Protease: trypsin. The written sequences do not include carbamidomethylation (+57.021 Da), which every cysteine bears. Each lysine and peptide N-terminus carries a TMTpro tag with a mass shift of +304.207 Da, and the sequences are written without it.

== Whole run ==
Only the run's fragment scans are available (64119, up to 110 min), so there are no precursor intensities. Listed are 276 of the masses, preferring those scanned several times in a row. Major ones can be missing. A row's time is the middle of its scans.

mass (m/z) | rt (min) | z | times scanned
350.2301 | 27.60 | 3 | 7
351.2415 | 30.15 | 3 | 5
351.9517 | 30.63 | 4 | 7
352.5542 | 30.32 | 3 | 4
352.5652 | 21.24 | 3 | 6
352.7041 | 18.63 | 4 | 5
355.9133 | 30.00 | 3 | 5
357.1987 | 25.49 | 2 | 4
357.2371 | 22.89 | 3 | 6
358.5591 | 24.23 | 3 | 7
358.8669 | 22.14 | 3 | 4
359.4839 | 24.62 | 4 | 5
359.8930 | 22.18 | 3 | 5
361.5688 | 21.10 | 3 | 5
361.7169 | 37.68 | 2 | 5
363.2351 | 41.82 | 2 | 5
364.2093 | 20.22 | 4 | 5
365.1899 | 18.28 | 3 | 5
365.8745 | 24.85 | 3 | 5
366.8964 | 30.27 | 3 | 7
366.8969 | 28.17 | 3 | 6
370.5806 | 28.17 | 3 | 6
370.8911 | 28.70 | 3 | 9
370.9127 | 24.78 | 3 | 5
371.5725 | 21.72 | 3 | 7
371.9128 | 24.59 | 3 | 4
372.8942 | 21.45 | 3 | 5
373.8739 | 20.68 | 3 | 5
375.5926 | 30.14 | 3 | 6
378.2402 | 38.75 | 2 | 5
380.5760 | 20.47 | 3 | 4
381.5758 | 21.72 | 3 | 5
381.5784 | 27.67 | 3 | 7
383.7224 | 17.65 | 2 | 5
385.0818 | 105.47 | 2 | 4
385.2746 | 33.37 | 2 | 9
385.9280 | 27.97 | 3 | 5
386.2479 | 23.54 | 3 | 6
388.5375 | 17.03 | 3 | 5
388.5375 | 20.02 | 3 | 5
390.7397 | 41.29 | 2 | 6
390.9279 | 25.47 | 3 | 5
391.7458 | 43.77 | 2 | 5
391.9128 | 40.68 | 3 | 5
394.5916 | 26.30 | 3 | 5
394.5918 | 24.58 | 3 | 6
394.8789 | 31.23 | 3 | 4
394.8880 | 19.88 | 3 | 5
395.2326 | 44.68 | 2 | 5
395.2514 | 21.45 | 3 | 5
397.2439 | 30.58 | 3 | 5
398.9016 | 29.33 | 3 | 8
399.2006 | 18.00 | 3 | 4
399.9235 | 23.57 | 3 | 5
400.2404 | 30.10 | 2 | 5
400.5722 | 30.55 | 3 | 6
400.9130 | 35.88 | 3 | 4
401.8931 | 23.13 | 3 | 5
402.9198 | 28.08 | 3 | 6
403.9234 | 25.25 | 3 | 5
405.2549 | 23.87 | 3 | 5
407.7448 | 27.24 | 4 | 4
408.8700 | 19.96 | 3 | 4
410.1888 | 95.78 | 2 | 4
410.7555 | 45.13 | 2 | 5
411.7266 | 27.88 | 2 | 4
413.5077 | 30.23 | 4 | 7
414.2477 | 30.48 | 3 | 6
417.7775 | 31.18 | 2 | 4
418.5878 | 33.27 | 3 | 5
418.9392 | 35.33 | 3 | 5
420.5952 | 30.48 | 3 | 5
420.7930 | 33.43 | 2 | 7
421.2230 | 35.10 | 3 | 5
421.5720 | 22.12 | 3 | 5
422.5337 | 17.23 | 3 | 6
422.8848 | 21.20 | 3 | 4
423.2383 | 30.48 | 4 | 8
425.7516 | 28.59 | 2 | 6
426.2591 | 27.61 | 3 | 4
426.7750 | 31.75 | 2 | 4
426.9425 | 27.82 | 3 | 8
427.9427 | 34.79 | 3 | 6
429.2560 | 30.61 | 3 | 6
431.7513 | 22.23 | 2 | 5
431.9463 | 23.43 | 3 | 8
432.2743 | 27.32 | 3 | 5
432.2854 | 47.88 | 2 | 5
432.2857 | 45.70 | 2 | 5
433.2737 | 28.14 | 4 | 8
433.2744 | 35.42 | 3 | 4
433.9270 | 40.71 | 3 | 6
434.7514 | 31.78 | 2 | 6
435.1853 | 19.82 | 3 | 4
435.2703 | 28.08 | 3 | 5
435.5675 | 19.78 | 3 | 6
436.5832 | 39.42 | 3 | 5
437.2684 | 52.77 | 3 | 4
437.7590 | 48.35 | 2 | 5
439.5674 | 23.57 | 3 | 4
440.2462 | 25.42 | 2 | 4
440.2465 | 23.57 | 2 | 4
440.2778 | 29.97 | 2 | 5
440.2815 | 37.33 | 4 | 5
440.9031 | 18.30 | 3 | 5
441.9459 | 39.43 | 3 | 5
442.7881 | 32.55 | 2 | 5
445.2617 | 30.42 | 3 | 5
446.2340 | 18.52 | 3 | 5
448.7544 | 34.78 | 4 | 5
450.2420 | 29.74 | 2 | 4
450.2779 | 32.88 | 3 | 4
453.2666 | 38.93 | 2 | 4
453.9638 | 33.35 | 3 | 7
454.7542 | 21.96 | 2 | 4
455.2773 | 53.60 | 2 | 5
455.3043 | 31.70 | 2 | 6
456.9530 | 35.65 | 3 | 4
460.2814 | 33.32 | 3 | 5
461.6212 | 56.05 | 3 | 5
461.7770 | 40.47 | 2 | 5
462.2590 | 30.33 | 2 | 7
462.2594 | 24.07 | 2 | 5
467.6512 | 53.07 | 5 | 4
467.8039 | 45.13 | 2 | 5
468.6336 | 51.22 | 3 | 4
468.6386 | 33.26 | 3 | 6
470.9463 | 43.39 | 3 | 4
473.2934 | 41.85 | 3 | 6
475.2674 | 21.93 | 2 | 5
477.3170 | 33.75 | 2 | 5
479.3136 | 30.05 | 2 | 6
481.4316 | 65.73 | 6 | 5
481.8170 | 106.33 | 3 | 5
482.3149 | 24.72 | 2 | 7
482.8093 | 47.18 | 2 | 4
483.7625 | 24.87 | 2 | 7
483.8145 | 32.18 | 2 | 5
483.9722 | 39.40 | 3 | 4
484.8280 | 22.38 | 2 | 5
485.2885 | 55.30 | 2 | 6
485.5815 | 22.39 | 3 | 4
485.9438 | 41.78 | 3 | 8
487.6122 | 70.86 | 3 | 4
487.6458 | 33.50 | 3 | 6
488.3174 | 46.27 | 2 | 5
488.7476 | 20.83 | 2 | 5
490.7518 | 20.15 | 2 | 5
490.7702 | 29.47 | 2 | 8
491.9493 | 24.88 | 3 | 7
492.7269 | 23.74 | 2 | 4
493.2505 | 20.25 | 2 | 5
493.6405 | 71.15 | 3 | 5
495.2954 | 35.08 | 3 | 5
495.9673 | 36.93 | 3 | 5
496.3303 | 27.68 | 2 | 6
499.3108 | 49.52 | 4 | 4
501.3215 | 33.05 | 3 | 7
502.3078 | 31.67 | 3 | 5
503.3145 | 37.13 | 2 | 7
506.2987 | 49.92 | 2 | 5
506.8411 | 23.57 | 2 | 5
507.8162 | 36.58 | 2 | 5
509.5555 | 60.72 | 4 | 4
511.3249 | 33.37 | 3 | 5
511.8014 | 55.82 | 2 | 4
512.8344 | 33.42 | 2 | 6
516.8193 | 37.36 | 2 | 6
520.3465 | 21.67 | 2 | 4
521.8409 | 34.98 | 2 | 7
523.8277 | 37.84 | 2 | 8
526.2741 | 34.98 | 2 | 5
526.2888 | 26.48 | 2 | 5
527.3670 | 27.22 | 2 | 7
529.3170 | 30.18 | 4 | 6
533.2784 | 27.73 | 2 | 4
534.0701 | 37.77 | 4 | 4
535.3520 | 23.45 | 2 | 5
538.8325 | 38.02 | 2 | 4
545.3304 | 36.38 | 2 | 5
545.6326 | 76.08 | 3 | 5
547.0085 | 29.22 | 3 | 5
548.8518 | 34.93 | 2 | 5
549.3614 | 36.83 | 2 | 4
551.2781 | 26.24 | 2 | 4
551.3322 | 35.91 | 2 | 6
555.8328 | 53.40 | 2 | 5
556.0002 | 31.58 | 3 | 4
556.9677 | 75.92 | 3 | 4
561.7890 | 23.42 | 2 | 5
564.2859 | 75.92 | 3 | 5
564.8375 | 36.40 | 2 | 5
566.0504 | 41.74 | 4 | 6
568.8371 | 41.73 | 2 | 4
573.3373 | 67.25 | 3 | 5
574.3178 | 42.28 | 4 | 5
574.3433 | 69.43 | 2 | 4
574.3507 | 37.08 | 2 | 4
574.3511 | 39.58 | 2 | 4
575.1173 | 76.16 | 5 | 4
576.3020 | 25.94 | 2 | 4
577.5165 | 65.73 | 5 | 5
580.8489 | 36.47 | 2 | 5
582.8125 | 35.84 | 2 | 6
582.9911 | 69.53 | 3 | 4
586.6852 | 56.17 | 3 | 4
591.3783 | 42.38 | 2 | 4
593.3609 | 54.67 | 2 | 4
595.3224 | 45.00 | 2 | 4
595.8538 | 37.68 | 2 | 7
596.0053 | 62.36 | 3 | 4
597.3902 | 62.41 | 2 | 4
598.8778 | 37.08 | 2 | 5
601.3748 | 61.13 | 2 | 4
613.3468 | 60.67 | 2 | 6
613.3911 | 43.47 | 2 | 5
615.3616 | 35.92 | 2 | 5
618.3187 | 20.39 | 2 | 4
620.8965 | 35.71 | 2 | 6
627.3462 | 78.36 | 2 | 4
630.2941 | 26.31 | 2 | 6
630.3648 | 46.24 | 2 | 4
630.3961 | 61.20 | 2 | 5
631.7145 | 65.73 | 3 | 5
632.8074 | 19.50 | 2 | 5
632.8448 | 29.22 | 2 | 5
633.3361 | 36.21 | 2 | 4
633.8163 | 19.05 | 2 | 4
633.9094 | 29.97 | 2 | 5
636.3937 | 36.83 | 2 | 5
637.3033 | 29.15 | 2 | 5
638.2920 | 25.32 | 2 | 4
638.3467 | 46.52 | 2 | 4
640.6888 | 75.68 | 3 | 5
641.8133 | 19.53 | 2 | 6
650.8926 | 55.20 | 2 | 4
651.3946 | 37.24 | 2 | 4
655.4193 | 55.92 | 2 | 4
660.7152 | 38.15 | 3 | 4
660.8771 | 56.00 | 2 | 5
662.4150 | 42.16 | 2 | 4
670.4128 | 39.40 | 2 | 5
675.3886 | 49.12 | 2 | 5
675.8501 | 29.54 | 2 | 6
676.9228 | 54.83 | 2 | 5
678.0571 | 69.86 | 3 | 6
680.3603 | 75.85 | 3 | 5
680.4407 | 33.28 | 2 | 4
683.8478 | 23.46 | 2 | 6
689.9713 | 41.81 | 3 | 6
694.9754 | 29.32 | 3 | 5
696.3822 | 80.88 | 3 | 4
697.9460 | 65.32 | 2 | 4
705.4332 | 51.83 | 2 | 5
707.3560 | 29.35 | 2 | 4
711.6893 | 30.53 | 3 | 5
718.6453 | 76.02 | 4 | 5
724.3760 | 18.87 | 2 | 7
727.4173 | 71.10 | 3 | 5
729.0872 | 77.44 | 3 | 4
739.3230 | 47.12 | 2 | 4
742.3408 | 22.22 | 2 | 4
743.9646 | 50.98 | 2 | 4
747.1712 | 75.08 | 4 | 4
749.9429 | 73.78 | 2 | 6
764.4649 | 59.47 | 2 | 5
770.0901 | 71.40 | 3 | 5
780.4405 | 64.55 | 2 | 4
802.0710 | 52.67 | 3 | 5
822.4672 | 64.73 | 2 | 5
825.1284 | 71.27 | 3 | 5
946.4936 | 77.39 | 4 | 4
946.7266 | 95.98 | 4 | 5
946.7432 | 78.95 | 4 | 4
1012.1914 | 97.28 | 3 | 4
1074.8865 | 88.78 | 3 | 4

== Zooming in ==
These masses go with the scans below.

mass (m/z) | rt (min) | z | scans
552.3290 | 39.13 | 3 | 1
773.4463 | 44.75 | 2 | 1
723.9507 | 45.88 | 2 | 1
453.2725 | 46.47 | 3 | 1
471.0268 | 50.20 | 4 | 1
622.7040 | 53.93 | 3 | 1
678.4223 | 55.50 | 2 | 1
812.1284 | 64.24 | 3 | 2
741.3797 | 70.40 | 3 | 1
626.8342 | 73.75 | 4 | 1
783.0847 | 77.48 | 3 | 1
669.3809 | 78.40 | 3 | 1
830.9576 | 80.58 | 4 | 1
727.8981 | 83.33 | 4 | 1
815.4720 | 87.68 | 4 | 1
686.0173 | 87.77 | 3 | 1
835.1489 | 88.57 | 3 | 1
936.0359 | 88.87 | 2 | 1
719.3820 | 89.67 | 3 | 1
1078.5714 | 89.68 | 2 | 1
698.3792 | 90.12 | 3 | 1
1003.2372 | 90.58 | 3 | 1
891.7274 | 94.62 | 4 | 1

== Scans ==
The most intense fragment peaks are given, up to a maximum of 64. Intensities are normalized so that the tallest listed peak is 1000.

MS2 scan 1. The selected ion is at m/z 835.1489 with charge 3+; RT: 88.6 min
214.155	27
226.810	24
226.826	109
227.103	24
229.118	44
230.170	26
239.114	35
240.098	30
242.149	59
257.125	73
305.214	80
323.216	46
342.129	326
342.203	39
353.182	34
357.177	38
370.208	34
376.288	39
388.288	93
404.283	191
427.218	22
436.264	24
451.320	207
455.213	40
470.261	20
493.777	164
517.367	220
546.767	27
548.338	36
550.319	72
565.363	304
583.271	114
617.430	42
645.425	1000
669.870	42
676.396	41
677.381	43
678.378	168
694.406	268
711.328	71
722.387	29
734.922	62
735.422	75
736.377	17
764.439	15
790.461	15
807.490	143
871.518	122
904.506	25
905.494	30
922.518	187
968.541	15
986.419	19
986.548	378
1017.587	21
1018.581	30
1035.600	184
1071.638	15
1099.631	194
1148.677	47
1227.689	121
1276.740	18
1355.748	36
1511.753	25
Likeliest peptide: VIQPEDLQQILDLENK
ID confidence: 99%
Peak assignments: y1 +K (451.320), y2 +N (565.363), y3 +E (694.406), y4 +L (807.490), y5 +D (922.518), y6 +L (1035.600), y7 +I (1148.677), y8 +Q (1276.740), b1 +V (404.283), b2 +I (517.367), b3 +Q (645.425), b5 +PE (871.518), b6 +D (986.548), b7 +L (1099.631), b8 +Q (1227.689), b9 +Q (1355.748), y2-NH3 (548.338), y3-H2O (676.396), y3-NH3 (677.381), y4-NH3 (790.461), y5-H2O (904.506), y5-NH3 (905.494), y6-H2O (1017.587), y6-NH3 (1018.581), b6-H2O (968.541), a1 (376.288), a3 (617.430), a7 (1071.638), IQ-CO internal (214.155), PE internal (227.103), DL internal (229.118), IQ internal (242.149), QQ internal (257.125), PED internal (342.129), ILD internal (342.203), DLQ internal (357.177), LQQ internal (370.208), PEDL internal (455.213), QILD internal (470.261), PEDLQ internal (583.271), PEDLQQ internal (711.328), cleaved tag (305.214)

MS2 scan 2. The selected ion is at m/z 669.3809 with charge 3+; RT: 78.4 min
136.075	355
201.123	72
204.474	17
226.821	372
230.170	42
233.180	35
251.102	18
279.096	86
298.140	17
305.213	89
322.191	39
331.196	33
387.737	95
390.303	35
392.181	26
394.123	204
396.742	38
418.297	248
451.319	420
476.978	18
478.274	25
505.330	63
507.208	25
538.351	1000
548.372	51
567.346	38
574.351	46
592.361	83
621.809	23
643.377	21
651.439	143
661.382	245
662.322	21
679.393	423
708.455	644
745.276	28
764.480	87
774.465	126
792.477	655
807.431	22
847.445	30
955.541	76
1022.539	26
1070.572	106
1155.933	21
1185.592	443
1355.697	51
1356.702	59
Likeliest peptide: ISSSLYDDIGISK
ID confidence: 99%
Peak assignments: y1 +K (451.319), y2 +S (538.351), y3 +I (651.439), y4 +G (708.455), b1 +I (418.297), b2 +S (505.330), b3 +S (592.361), b4 +S (679.393), b5 +L (792.477), b6 +Y (955.541), b7 +D (1070.572), b8 +D (1185.592), b10 +IG (1355.697), b3-H2O (574.351), b4-H2O (661.382), b5-H2O (774.465), a1 (390.303), a5 (764.480), SL internal (201.123), YD-CO internal (251.102), YD internal (279.096), LYD internal (392.181), YDD internal (394.123), LYDD internal (507.208), imm Y (136.075), cleaved tag (305.213), b10 iso1 (1356.702)

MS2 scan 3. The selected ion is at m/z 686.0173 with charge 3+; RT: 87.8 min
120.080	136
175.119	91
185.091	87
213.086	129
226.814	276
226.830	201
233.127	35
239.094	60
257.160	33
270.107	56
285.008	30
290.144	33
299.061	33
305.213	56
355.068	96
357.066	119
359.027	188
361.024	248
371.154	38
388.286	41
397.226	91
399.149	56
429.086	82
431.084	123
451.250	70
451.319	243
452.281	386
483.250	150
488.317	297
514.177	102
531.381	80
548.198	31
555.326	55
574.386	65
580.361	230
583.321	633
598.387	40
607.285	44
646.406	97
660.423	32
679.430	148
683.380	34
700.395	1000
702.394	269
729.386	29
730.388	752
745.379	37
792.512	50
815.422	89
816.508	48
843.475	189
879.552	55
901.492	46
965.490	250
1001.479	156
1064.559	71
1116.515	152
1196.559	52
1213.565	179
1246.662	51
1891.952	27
Likeliest peptide: FMFLPDGEDPDTLVR
ID confidence: 99%
Peak assignments: y1 +R (175.119), y4 +TLV (488.317), y6 +PD (700.395), y7 +D (815.422), y9 +GE (1001.479), y10 +D (1116.515), y11 +P (1213.565), y11++ (607.285), b1 +F (452.281), b2 +M (583.321), b3 +F (730.388), b4 +L (843.475), y2-NH3 (257.160), a2 (555.326), a3 (702.394), PD-CO internal (185.091), PD internal (213.086), PDG internal (270.107), PDGE internal (399.149), PDGED internal (514.177), imm F (120.080), cleaved tag (305.213)
Likely interfering peptide: ILDM[Oxidation]GDVLSLVEK, 3+, precursor 686.07. Ions: y1 (451.319), b2 (531.381), y2 (580.361), b3 (646.406), y3 (679.430), y4 (792.512), b6 (965.490), b7 (1064.559)

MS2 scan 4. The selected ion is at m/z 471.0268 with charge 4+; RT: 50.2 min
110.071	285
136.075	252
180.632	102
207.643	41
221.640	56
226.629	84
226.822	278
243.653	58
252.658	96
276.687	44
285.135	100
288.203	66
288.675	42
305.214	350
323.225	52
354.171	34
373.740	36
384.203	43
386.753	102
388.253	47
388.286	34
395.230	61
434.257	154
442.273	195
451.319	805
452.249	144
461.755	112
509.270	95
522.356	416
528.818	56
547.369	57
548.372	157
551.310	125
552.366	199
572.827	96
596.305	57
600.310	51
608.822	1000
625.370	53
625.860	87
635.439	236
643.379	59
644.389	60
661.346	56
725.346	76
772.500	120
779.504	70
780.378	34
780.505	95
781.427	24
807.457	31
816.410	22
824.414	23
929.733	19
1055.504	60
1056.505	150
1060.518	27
Likeliest peptide: unassigned
Seems to contain ions of: M[Oxidation]GSEVFHHLAK, 4+, precursor 470.76. Ions: y1 (451.319), b2 (509.270), y2 (522.356), b3 (596.305), y3 (635.439), b4 (725.346), y4 (772.500), b5 (824.414)

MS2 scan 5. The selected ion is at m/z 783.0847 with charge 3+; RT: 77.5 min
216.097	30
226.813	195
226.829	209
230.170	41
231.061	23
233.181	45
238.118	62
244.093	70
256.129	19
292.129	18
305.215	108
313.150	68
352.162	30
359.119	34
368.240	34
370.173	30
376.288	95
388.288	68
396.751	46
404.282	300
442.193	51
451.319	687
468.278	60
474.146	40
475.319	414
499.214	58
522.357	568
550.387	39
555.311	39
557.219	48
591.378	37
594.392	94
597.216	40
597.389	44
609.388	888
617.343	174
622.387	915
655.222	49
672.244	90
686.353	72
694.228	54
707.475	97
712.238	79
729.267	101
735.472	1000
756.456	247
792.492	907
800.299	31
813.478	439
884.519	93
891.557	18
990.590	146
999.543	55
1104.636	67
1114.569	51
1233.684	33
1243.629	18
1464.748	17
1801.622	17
Likeliest peptide: VAFLGPTNEDDAGFSAK
ID confidence: 99%
Peak assignments: y1 +K (451.319), y2 +A (522.357), y3 +S (609.388), y4 +F (756.456), y5 +G (813.478), y6 +A (884.519), y7 +D (999.543), y8 +D (1114.569), b1 +V (404.282), b2 +A (475.319), b3 +F (622.387), b4 +L (735.472), b5 +G (792.492), b7 +PT (990.590), b8 +N (1104.636), b9 +E (1233.684), y3-H2O (591.378), a1 (376.288), a3 (594.392), a4 (707.475), TN internal (216.097), DD internal (231.061), GPT-H2O internal (238.118), NE internal (244.093), GPT internal (256.129), GFS internal (292.129), PTN internal (313.150), NED internal (359.119), GPTN internal (370.173), PTNE internal (442.193), NEDD internal (474.146), PTNED internal (557.219), PTNEDD internal (672.244), cleaved tag (305.215)

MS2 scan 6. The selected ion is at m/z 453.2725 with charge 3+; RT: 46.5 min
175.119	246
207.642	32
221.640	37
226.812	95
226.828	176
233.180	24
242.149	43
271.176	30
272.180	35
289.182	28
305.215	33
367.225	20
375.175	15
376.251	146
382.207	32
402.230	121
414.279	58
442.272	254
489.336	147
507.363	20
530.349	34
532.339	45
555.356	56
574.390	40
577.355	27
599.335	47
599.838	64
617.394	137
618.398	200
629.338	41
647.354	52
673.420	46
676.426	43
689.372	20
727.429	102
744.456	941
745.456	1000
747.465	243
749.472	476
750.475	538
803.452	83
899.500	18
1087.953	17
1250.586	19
Likeliest peptide: HIPEFVRR
ID confidence: 95%
Peak assignments: y1 +R (175.119), y4 +FVR (577.355), y4++ (289.182), y6 +PE (803.452), y6++ (402.230), b1 +H (442.272), b1++ (221.640), b2 +I (555.356), y5-NH3 (689.372), y7-NH3 (899.500), a1 (414.279), cleaved tag (305.215)

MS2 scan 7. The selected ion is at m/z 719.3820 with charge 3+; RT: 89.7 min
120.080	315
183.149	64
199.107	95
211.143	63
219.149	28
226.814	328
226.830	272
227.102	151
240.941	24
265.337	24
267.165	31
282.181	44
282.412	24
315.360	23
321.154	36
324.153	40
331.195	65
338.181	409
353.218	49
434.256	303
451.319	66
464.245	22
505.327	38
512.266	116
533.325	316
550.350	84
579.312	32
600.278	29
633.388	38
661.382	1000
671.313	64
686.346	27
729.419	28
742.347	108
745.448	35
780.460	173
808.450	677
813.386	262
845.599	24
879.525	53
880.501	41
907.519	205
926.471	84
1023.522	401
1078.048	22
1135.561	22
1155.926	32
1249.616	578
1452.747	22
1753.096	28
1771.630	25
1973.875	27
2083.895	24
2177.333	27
Likeliest peptide: EVQFVPEPLAAAFDYR
ID confidence: 99%
Peak assignments: y2 +YR (338.181), y4 +FD (600.278), y5 +A (671.313), y6 +A (742.347), y7 +A (813.386), y8 +L (926.471), y9 +P (1023.522), y9++ (512.266), y11 +PE (1249.616), b1 +E (434.256), b2 +V (533.325), b3 +Q (661.382), b4 +F (808.450), b5 +V (907.519), y2-NH3 (321.154), a2 (505.327), a3 (633.388), a4 (780.460), a5 (879.525), PL-CO internal (183.149), PE-CO internal (199.107), PL internal (211.143), PE internal (227.102), PLA internal (282.181), PEP internal (324.153), PLAA internal (353.218), PEPLAA internal (579.312), imm F (120.080)

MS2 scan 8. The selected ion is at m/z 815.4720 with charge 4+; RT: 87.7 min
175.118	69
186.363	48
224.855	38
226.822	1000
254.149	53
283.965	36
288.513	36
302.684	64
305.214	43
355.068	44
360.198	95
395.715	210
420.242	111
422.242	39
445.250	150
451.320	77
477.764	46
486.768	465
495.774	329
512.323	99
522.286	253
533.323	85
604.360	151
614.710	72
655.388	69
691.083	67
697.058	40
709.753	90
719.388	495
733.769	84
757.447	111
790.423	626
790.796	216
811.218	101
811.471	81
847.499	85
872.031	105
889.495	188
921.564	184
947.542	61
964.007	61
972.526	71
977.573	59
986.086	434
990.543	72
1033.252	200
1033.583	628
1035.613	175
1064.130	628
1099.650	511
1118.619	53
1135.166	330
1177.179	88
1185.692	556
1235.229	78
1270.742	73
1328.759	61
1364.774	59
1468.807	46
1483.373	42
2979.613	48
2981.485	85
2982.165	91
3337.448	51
Likeliest peptide: DIADAVTAAGVEVAKSEVRLPNGVLR
ID confidence: 99%
Peak assignments: y1 +R (175.118), y6 (655.388), y9++ +VRL (512.323), y13++ (872.031), y14++ +V (921.564), y14+++ (614.710), y15++ +E (986.086), y16++ +V (1035.613), y17++ +G (1064.130), y17+++ (709.753), y18++ +A (1099.650), y19++ +A (1135.166), y20++ +T (1185.692), y20+++ (790.796), y21++ +V (1235.229), y22++ +A (1270.742), y22+++ (847.499), b1 +D (420.242), b2 +I (533.323), b3 +A (604.360), b4 +D (719.388), b5 +A (790.423), b6 +V (889.495), b7 +T (990.543), b17++ (1118.619), y15-NH3++ (977.573), y20-NH3++ (1177.179), b7-H2O (972.526), parent-NH3++++ (811.218), cleaved tag (305.214), parent-NH3++++ iso1 (811.471)

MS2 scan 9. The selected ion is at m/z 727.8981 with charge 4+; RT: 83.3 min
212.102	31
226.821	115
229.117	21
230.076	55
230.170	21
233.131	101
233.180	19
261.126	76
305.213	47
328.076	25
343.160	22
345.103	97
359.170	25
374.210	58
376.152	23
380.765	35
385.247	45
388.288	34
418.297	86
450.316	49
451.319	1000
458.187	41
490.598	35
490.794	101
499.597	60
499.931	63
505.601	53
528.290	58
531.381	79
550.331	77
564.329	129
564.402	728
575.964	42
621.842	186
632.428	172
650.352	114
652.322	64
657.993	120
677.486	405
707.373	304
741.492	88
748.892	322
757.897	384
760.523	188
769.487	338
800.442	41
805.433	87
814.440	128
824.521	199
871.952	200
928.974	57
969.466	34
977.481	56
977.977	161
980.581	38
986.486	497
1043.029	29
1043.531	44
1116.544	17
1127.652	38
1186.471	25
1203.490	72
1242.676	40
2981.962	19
Likeliest peptide: IITHPNFN[Deamidated]GNTLDNDIM[Oxidation]LIK
ID confidence: 99%
Peak assignments: y1 +K (451.319), y2 +I (564.402), y3 +L (677.486), y4 +M[Oxidation] (824.521), y11++ (805.433), b1 +I (418.297), b2 +I (531.381), b3 +T (632.428), b4 +H (769.487), b4++ (385.247), b6 +PN (980.581), b6++ (490.794), b7 +F (1127.652), b7++ (564.329), b8 +N[Deamidated] (1242.676), b8++ (621.842), b9++ +G (650.352), b10++ +N (707.373), b11++ +T (757.897), b12++ +L (814.440), b13++ +D (871.952), b14++ +N (928.974), b15++ +D (986.486), b16++ +I (1043.029), b17++ +M[Oxidation] (1116.544), y4-CH4SO (760.523), b11-H2O++ (748.892), b15-H2O++ (977.481), b15-NH3++ (977.977), a4 (741.492), PN internal (212.102), LD internal (229.117), DN internal (230.076), IM[Oxidation]-CO internal (233.131), IM[Oxidation] internal (261.126), LDN internal (343.160), DND internal (345.103), PNF internal (359.170), IM[Oxidation]L internal (374.210), DIM[Oxidation] internal (376.152), LDND internal (458.187), cleaved tag (305.213), b16++ iso1 (1043.531)

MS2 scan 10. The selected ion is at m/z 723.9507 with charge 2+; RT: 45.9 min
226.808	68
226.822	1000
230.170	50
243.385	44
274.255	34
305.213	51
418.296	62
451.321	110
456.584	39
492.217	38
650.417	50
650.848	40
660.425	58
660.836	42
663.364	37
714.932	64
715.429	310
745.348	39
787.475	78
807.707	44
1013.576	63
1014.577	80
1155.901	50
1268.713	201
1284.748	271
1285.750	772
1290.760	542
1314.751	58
Likeliest peptide: LIEHAQK
ID confidence: 95%
Peak assignments: y1 +K (451.321), y3 +AQ (650.417), y4 +H (787.475), b1 +L (418.296), b3 +IE (660.425), parent-NH3++ (715.429), cleaved tag (305.213)

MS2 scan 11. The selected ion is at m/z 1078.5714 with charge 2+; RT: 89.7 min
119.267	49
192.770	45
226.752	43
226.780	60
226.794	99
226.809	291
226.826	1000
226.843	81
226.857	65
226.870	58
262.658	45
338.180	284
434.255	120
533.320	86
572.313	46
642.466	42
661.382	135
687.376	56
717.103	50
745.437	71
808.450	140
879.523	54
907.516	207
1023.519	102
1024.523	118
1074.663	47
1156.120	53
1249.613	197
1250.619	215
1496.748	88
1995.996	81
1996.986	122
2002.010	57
The same neutral mass as scan 7, in a different charge state and at about the same time. Shared peaks include that scan's b1, b2, b3, b4, b5, y2, y9 and y11.
Likeliest peptide: EVQFVPEPLAAAFDYR
ID confidence: 90%
Peak assignments: y2 +YR (338.180), y9 (1023.519), y11 +PE (1249.613), b1 +E (434.255), b2 +V (533.320), b3 +Q (661.382), b4 +F (808.450), b5 +V (907.516), a5 (879.523), y9 iso1 (1024.523), y11 iso1 (1250.619)

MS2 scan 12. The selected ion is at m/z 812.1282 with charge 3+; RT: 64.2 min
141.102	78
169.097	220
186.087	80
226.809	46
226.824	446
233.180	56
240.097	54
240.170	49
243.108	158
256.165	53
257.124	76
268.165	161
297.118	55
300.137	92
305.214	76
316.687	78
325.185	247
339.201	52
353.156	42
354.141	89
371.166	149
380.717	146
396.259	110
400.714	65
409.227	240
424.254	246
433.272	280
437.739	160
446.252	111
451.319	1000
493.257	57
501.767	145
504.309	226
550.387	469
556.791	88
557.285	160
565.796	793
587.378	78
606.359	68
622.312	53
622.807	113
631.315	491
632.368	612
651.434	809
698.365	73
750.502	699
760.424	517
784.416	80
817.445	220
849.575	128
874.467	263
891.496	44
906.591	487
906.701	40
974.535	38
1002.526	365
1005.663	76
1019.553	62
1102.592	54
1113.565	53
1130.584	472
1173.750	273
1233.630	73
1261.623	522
Likeliest peptide: QAQQGGQQMPAVGVVTVK
ID confidence: 99%
Peak assignments: y1 +K (451.319), y2 +V (550.387), y3 +T (651.434), y4 +V (750.502), y5 +V (849.575), y6 +G (906.591), y7 +V (1005.663), y9 +PA (1173.750), y9++ (587.378), b1 +Q (433.272), b2 +A (504.309), b3 +Q (632.368), b4 +Q (760.424), b5 +G (817.445), b6 +G (874.467), b7 +Q (1002.526), b8 +Q (1130.584), b9 +M (1261.623), b8-NH3 (1113.565), a7 (974.535), a8 (1102.592), a9 (1233.630), PA-CO internal (141.102), PA internal (169.097), QG internal (186.087), QGG internal (243.108), VGV internal (256.165), QQ internal (257.124), PAV internal (268.165), MPA internal (300.137), PAVG internal (325.185), QQGG internal (371.166), PAVGV internal (424.254), cleaved tag (305.214)

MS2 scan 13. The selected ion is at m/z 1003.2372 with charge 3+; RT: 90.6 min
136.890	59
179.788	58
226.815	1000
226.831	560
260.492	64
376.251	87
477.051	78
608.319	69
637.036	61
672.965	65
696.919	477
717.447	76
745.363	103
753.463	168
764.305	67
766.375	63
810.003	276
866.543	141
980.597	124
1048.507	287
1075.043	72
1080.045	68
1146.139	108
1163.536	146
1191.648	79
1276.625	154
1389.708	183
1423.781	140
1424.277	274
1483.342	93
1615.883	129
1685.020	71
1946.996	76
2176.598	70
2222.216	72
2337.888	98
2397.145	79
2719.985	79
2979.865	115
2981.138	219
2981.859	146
Likeliest peptide: ALLDKQDILLLDGAMATELEAR
ID confidence: 90%
Peak assignments: y10 (1048.507), y11 +D (1163.536), y12 +L (1276.625), y13 +L (1389.708), y15 +IL (1615.883), y18++ +KQD (1146.139), b1 +A (376.251), b4 +LLD (717.447), b7++ +KQD (696.919), b8++ +I (753.463), b9++ +L (810.003), b10++ +L (866.543), b12++ +LD (980.597)

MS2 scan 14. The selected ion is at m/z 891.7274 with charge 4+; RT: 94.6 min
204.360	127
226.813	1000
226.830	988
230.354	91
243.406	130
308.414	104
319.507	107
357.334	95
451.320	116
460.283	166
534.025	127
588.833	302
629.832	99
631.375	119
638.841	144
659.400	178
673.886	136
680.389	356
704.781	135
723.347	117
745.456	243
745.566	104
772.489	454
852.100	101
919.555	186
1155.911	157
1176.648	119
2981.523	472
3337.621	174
Likeliest peptide: VAPSIFQELGAEVIQLGDDPNGTNINDK via the M+1 peak
ID confidence: 90%
Peak assignments: y1 +K (451.320), y3 +ND (680.389), y9++ (638.841), b4 (659.400), b5 +I (772.489), b6 +F (919.555), b8 +QE (1176.648), y9-H2O++ (629.832)

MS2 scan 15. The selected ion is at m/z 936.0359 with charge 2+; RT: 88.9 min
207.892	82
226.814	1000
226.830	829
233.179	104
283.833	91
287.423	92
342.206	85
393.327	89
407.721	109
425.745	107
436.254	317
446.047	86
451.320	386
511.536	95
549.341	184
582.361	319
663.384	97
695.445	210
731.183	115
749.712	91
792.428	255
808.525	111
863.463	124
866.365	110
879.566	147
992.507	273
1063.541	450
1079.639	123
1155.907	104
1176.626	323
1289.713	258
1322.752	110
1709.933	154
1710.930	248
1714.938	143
Likeliest peptide: MINEAEALLMK
ID confidence: 99%
Peak assignments: y1 +K (451.320), y2 +M (582.361), y3 +L (695.445), y4 +L (808.525), y5 +A (879.566), y7 +AE (1079.639), b1 +M (436.254), b2 +I (549.341), b3 +N (663.384), b4 +E (792.428), b5 +A (863.463), b6 +E (992.507), b7 +A (1063.541), b8 +L (1176.626), b9 +L (1289.713)

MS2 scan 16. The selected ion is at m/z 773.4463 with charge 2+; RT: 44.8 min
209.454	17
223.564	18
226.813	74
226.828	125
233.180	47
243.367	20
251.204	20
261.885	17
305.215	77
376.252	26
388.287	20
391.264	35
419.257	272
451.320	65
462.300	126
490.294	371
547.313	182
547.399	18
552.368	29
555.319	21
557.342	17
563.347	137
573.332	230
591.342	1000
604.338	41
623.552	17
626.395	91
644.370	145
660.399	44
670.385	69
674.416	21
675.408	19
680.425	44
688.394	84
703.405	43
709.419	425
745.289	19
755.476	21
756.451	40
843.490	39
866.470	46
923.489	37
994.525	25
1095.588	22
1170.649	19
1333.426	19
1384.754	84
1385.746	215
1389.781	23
Likeliest peptide: GQVNYSAAK
ID confidence: 55%
Other candidates: FREEQTK (5%); another sequence or form (40%)
More than one sequence is compatible with the scan.
Peak assignments (top candidate): y1 +K (451.320), y4 +SAA (680.425), y5 +Y (843.490), b2 +GQ (490.294), b4 +VN (703.405), b5 +Y (866.470), b8 +SAA (1095.588), a2 (462.300), a4 (675.408), cleaved tag (305.215)

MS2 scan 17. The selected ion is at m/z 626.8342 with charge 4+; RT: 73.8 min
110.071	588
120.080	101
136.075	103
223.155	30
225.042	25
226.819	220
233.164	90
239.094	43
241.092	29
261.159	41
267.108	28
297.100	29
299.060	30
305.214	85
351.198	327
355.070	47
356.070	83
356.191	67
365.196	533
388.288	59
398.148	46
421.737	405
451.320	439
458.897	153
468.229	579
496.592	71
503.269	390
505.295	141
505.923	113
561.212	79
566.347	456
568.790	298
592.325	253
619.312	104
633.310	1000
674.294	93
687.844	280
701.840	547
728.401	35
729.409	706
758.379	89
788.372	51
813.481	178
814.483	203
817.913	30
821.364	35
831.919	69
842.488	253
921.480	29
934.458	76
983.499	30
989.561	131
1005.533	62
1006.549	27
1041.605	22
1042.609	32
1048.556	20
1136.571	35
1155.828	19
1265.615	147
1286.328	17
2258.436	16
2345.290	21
Likeliest peptide: AESHIYMEHLFIYDK
ID confidence: 99%
Peak assignments: y1 +K (451.320), y2 +D (566.347), y3 +Y (729.409), y4 +I (842.488), y5 +F (989.561), b2 +AE (505.295), b3 +S (592.325), b4++ +H (365.196), b5++ +I (421.737), b6 +Y (1005.533), b6++ (503.269), b7 +M (1136.571), b7++ (568.790), b8 +E (1265.615), b8++ (633.310), b9++ +H (701.840), b9+++ (468.229), b10++ +L (758.379), b10+++ (505.923), b11++ +F (831.919), b4-H2O++ (356.191), LF-CO internal (233.164), LF internal (261.159), EH internal (267.108), MEH internal (398.148), YMEH internal (561.212), imm H (110.071), imm F (120.080), imm Y (136.075), cleaved tag (305.214)

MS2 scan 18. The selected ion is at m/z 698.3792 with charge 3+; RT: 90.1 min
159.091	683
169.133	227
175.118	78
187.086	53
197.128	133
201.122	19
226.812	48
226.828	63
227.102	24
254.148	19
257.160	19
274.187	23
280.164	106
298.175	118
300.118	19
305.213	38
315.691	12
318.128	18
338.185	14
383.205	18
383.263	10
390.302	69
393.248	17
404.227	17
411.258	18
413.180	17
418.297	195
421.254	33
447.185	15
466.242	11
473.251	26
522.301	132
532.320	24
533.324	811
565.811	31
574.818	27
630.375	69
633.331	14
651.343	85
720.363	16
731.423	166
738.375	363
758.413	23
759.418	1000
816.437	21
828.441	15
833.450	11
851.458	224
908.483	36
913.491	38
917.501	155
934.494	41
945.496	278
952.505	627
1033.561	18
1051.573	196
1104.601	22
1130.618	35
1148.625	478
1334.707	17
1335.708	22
Likeliest peptide: IDPEWPVTLSETFVR
ID confidence: 99%
Peak assignments: y1 +R (175.118), y2 +V (274.187), y3 +F (421.254), y4 +T (522.301), y5 +E (651.343), y6 +S (738.375), y7 +L (851.458), y8 +T (952.505), y9 +V (1051.573), y10 +P (1148.625), y10++ (574.818), y11 +W (1334.707), b1 +I (418.297), b2 +D (533.324), b3 +P (630.375), b4 +E (759.418), b5 +W (945.496), y2-NH3 (257.160), y3-NH3 (404.227), y5-H2O (633.331), y6-H2O (720.363), y7-H2O (833.450), y8-H2O (934.494), y9-H2O (1033.561), y10-H2O (1130.618), y10-H2O++ (565.811), a1 (390.302), a4 (731.423), a5 (917.501), PV-CO internal (169.133), PV internal (197.128), VT internal (201.122), PE internal (227.102), PVT-H2O internal (280.164), PVT internal (298.175), SET-H2O internal (300.118), SET internal (318.128), WPV internal (383.205), PVTL internal (411.258), PEW internal (413.180), imm W (159.091), cleaved tag (305.213), y11 iso1 (1335.708)

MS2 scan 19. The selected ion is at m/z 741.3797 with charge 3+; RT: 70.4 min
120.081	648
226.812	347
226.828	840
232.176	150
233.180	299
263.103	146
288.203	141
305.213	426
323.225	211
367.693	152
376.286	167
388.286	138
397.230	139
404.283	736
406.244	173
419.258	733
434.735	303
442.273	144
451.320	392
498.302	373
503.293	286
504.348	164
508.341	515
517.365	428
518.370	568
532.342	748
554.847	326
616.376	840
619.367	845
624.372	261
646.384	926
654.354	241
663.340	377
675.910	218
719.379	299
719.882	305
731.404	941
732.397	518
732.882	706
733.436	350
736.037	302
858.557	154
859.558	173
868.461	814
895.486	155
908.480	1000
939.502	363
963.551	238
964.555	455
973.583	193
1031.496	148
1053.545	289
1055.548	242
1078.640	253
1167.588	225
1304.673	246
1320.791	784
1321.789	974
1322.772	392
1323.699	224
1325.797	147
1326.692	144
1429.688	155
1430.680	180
Likeliest peptide: NINFDFNNAHDLNTLR
ID confidence: 99%
Peak assignments: y2 +LR (288.203), y4 +NT (503.293), y5 +L (616.376), y6 +D (731.404), y7 +H (868.461), y7++ (434.735), y8 +A (939.502), y9 +N (1053.545), y10 +N (1167.588), y12 +DF (1429.688), b1 +N (419.258), b2 +I (532.342), b3 +N (646.384), b5 +FD (908.480), b6 +F (1055.548), a2 (504.348), imm F (120.081), cleaved tag (305.213), y12 iso1 (1430.680)

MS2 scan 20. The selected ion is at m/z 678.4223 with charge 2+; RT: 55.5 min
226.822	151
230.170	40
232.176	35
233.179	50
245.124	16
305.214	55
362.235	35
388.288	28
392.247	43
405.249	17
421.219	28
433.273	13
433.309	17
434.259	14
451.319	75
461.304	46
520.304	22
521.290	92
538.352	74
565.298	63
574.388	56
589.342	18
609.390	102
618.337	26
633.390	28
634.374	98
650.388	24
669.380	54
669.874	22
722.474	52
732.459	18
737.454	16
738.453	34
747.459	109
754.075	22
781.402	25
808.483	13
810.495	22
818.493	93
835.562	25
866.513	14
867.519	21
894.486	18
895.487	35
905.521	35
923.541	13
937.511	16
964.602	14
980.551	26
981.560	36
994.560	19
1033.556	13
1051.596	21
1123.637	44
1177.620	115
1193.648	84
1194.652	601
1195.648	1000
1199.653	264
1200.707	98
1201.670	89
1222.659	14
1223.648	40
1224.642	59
Likeliest peptide: SEILASK
ID confidence: 99%
Peak assignments: y1 +K (451.319), y2 +S (538.352), y3 +A (609.390), y4 +L (722.474), y5 +I (835.562), y6 +E (964.602), b1 +S (392.247), b2 +E (521.290), b3 +I (634.374), b4 +L (747.459), b5 +A (818.493), b6 +S (905.521), y1-H2O (433.309), cleaved tag (305.214)

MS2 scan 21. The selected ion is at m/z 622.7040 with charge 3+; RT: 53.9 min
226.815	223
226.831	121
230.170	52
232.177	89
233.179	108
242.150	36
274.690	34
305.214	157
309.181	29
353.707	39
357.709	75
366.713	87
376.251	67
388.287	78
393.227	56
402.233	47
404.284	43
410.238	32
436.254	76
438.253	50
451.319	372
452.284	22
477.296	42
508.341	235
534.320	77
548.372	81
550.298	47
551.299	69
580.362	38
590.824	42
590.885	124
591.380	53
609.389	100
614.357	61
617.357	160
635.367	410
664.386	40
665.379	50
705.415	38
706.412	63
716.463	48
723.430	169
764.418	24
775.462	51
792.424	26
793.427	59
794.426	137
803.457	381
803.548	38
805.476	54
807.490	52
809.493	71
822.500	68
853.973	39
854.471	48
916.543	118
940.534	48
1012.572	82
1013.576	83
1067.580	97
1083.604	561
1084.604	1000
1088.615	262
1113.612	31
Likeliest peptide: ATGTPAIQVNTGK
ID confidence: 99%
Peak assignments: y1 +K (451.319), y2 +G (508.341), y3 +T (609.389), y4 +N (723.430), y5 +V (822.500), b1 +A (376.251), b2 +T (477.296), b3 +G (534.320), b4 +T (635.367), b6 +PA (803.457), b7 +I (916.543), y3-H2O (591.380), y4-H2O (705.415), y4-NH3++ (353.707), y5-NH3 (805.476), b4-H2O (617.357), a6 (775.462), PAIQ internal (410.238), cleaved tag (305.214)

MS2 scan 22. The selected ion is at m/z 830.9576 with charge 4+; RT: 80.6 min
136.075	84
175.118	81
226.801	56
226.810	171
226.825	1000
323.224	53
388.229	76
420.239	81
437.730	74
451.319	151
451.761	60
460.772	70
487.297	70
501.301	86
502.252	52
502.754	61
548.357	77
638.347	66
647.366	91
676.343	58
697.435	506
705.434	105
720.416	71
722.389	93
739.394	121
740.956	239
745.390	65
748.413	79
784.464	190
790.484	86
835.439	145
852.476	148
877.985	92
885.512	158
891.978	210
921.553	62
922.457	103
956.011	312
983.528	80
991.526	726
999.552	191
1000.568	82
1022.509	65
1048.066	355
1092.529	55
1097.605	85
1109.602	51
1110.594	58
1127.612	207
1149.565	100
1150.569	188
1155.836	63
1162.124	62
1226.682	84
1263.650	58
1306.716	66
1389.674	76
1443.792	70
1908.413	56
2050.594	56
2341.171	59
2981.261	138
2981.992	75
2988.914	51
Likeliest peptide: SLQSVTVTDAHPEIQALVGANTSPLVVNR
ID confidence: 99%
Peak assignments: y1 +R (175.118), y3 +VN (388.229), y4 +V (487.297), y6 +PL (697.435), y7 +S (784.464), y8 +T (885.512), y9 +N (999.552), y11 +GA (1127.612), y12 +V (1226.682), b4 (720.416), b10 (1306.716), b11++ +H (722.389), b13++ +PE (835.439), b14++ +I (891.978), b15++ +Q (956.011), b16++ +A (991.526), b17++ +L (1048.066), b18++ +V (1097.605), y11-H2O (1109.602), y11-NH3 (1110.594)

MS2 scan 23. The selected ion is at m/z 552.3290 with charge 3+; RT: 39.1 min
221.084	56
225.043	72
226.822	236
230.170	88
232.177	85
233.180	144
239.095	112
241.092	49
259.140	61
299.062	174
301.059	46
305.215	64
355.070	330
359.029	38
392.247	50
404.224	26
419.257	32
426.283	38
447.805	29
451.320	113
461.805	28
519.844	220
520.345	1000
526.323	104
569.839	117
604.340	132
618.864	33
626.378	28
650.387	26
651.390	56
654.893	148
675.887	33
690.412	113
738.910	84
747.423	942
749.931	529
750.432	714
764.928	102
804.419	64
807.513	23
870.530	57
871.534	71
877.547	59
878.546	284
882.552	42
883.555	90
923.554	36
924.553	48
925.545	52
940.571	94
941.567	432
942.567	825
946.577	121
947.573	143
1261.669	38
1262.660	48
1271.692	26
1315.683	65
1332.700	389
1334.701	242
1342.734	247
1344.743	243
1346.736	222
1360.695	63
Likeliest peptide: NKAESLGATR
ID confidence: 90%
Peak assignments: y4 (404.224), y6 +SL (604.340), y8 +AE (804.419), y9++ +K (618.864), b1 +N (419.257), b2++ +K (426.283), b3++ +A (461.805), b4++ +E (526.323), b5++ +S (569.839), b6++ +L (626.378), b7++ +G (654.893), b8++ +A (690.412), y2-NH3 (259.140), cleaved tag (305.215)

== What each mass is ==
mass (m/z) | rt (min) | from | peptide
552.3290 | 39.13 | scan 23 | NKAESLGATR
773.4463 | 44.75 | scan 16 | GQVNYSAAK (uncertain)
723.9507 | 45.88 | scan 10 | LIEHAQK
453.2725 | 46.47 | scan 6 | HIPEFVRR
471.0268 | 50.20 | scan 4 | unlabelled
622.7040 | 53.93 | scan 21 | ATGTPAIQVNTGK
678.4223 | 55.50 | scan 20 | SEILASK
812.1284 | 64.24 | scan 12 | QAQQGGQQMPAVGVVTVK
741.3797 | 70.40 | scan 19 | NINFDFNNAHDLNTLR
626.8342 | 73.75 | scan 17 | AESHIYMEHLFIYDK
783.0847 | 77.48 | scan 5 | VAFLGPTNEDDAGFSAK
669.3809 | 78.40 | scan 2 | ISSSLYDDIGISK
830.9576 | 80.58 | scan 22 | SLQSVTVTDAHPEIQALVGANTSPLVVNR
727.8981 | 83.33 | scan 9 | IITHPNFN[Deamidated]GNTLDNDIM[Oxidation]LIK
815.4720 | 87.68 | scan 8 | DIADAVTAAGVEVAKSEVRLPNGVLR
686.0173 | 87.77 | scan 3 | FMFLPDGEDPDTLVR
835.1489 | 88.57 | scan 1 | VIQPEDLQQILDLENK
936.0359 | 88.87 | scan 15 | MINEAEALLMK
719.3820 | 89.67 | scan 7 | EVQFVPEPLAAAFDYR
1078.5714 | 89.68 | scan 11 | EVQFVPEPLAAAFDYR
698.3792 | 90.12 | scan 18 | IDPEWPVTLSETFVR
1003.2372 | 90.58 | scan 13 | ALLDKQDILLLDGAMATELEAR
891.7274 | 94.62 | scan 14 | VAPSIFQELGAEVIQLGDDPNGTNINDK via the M+1 peak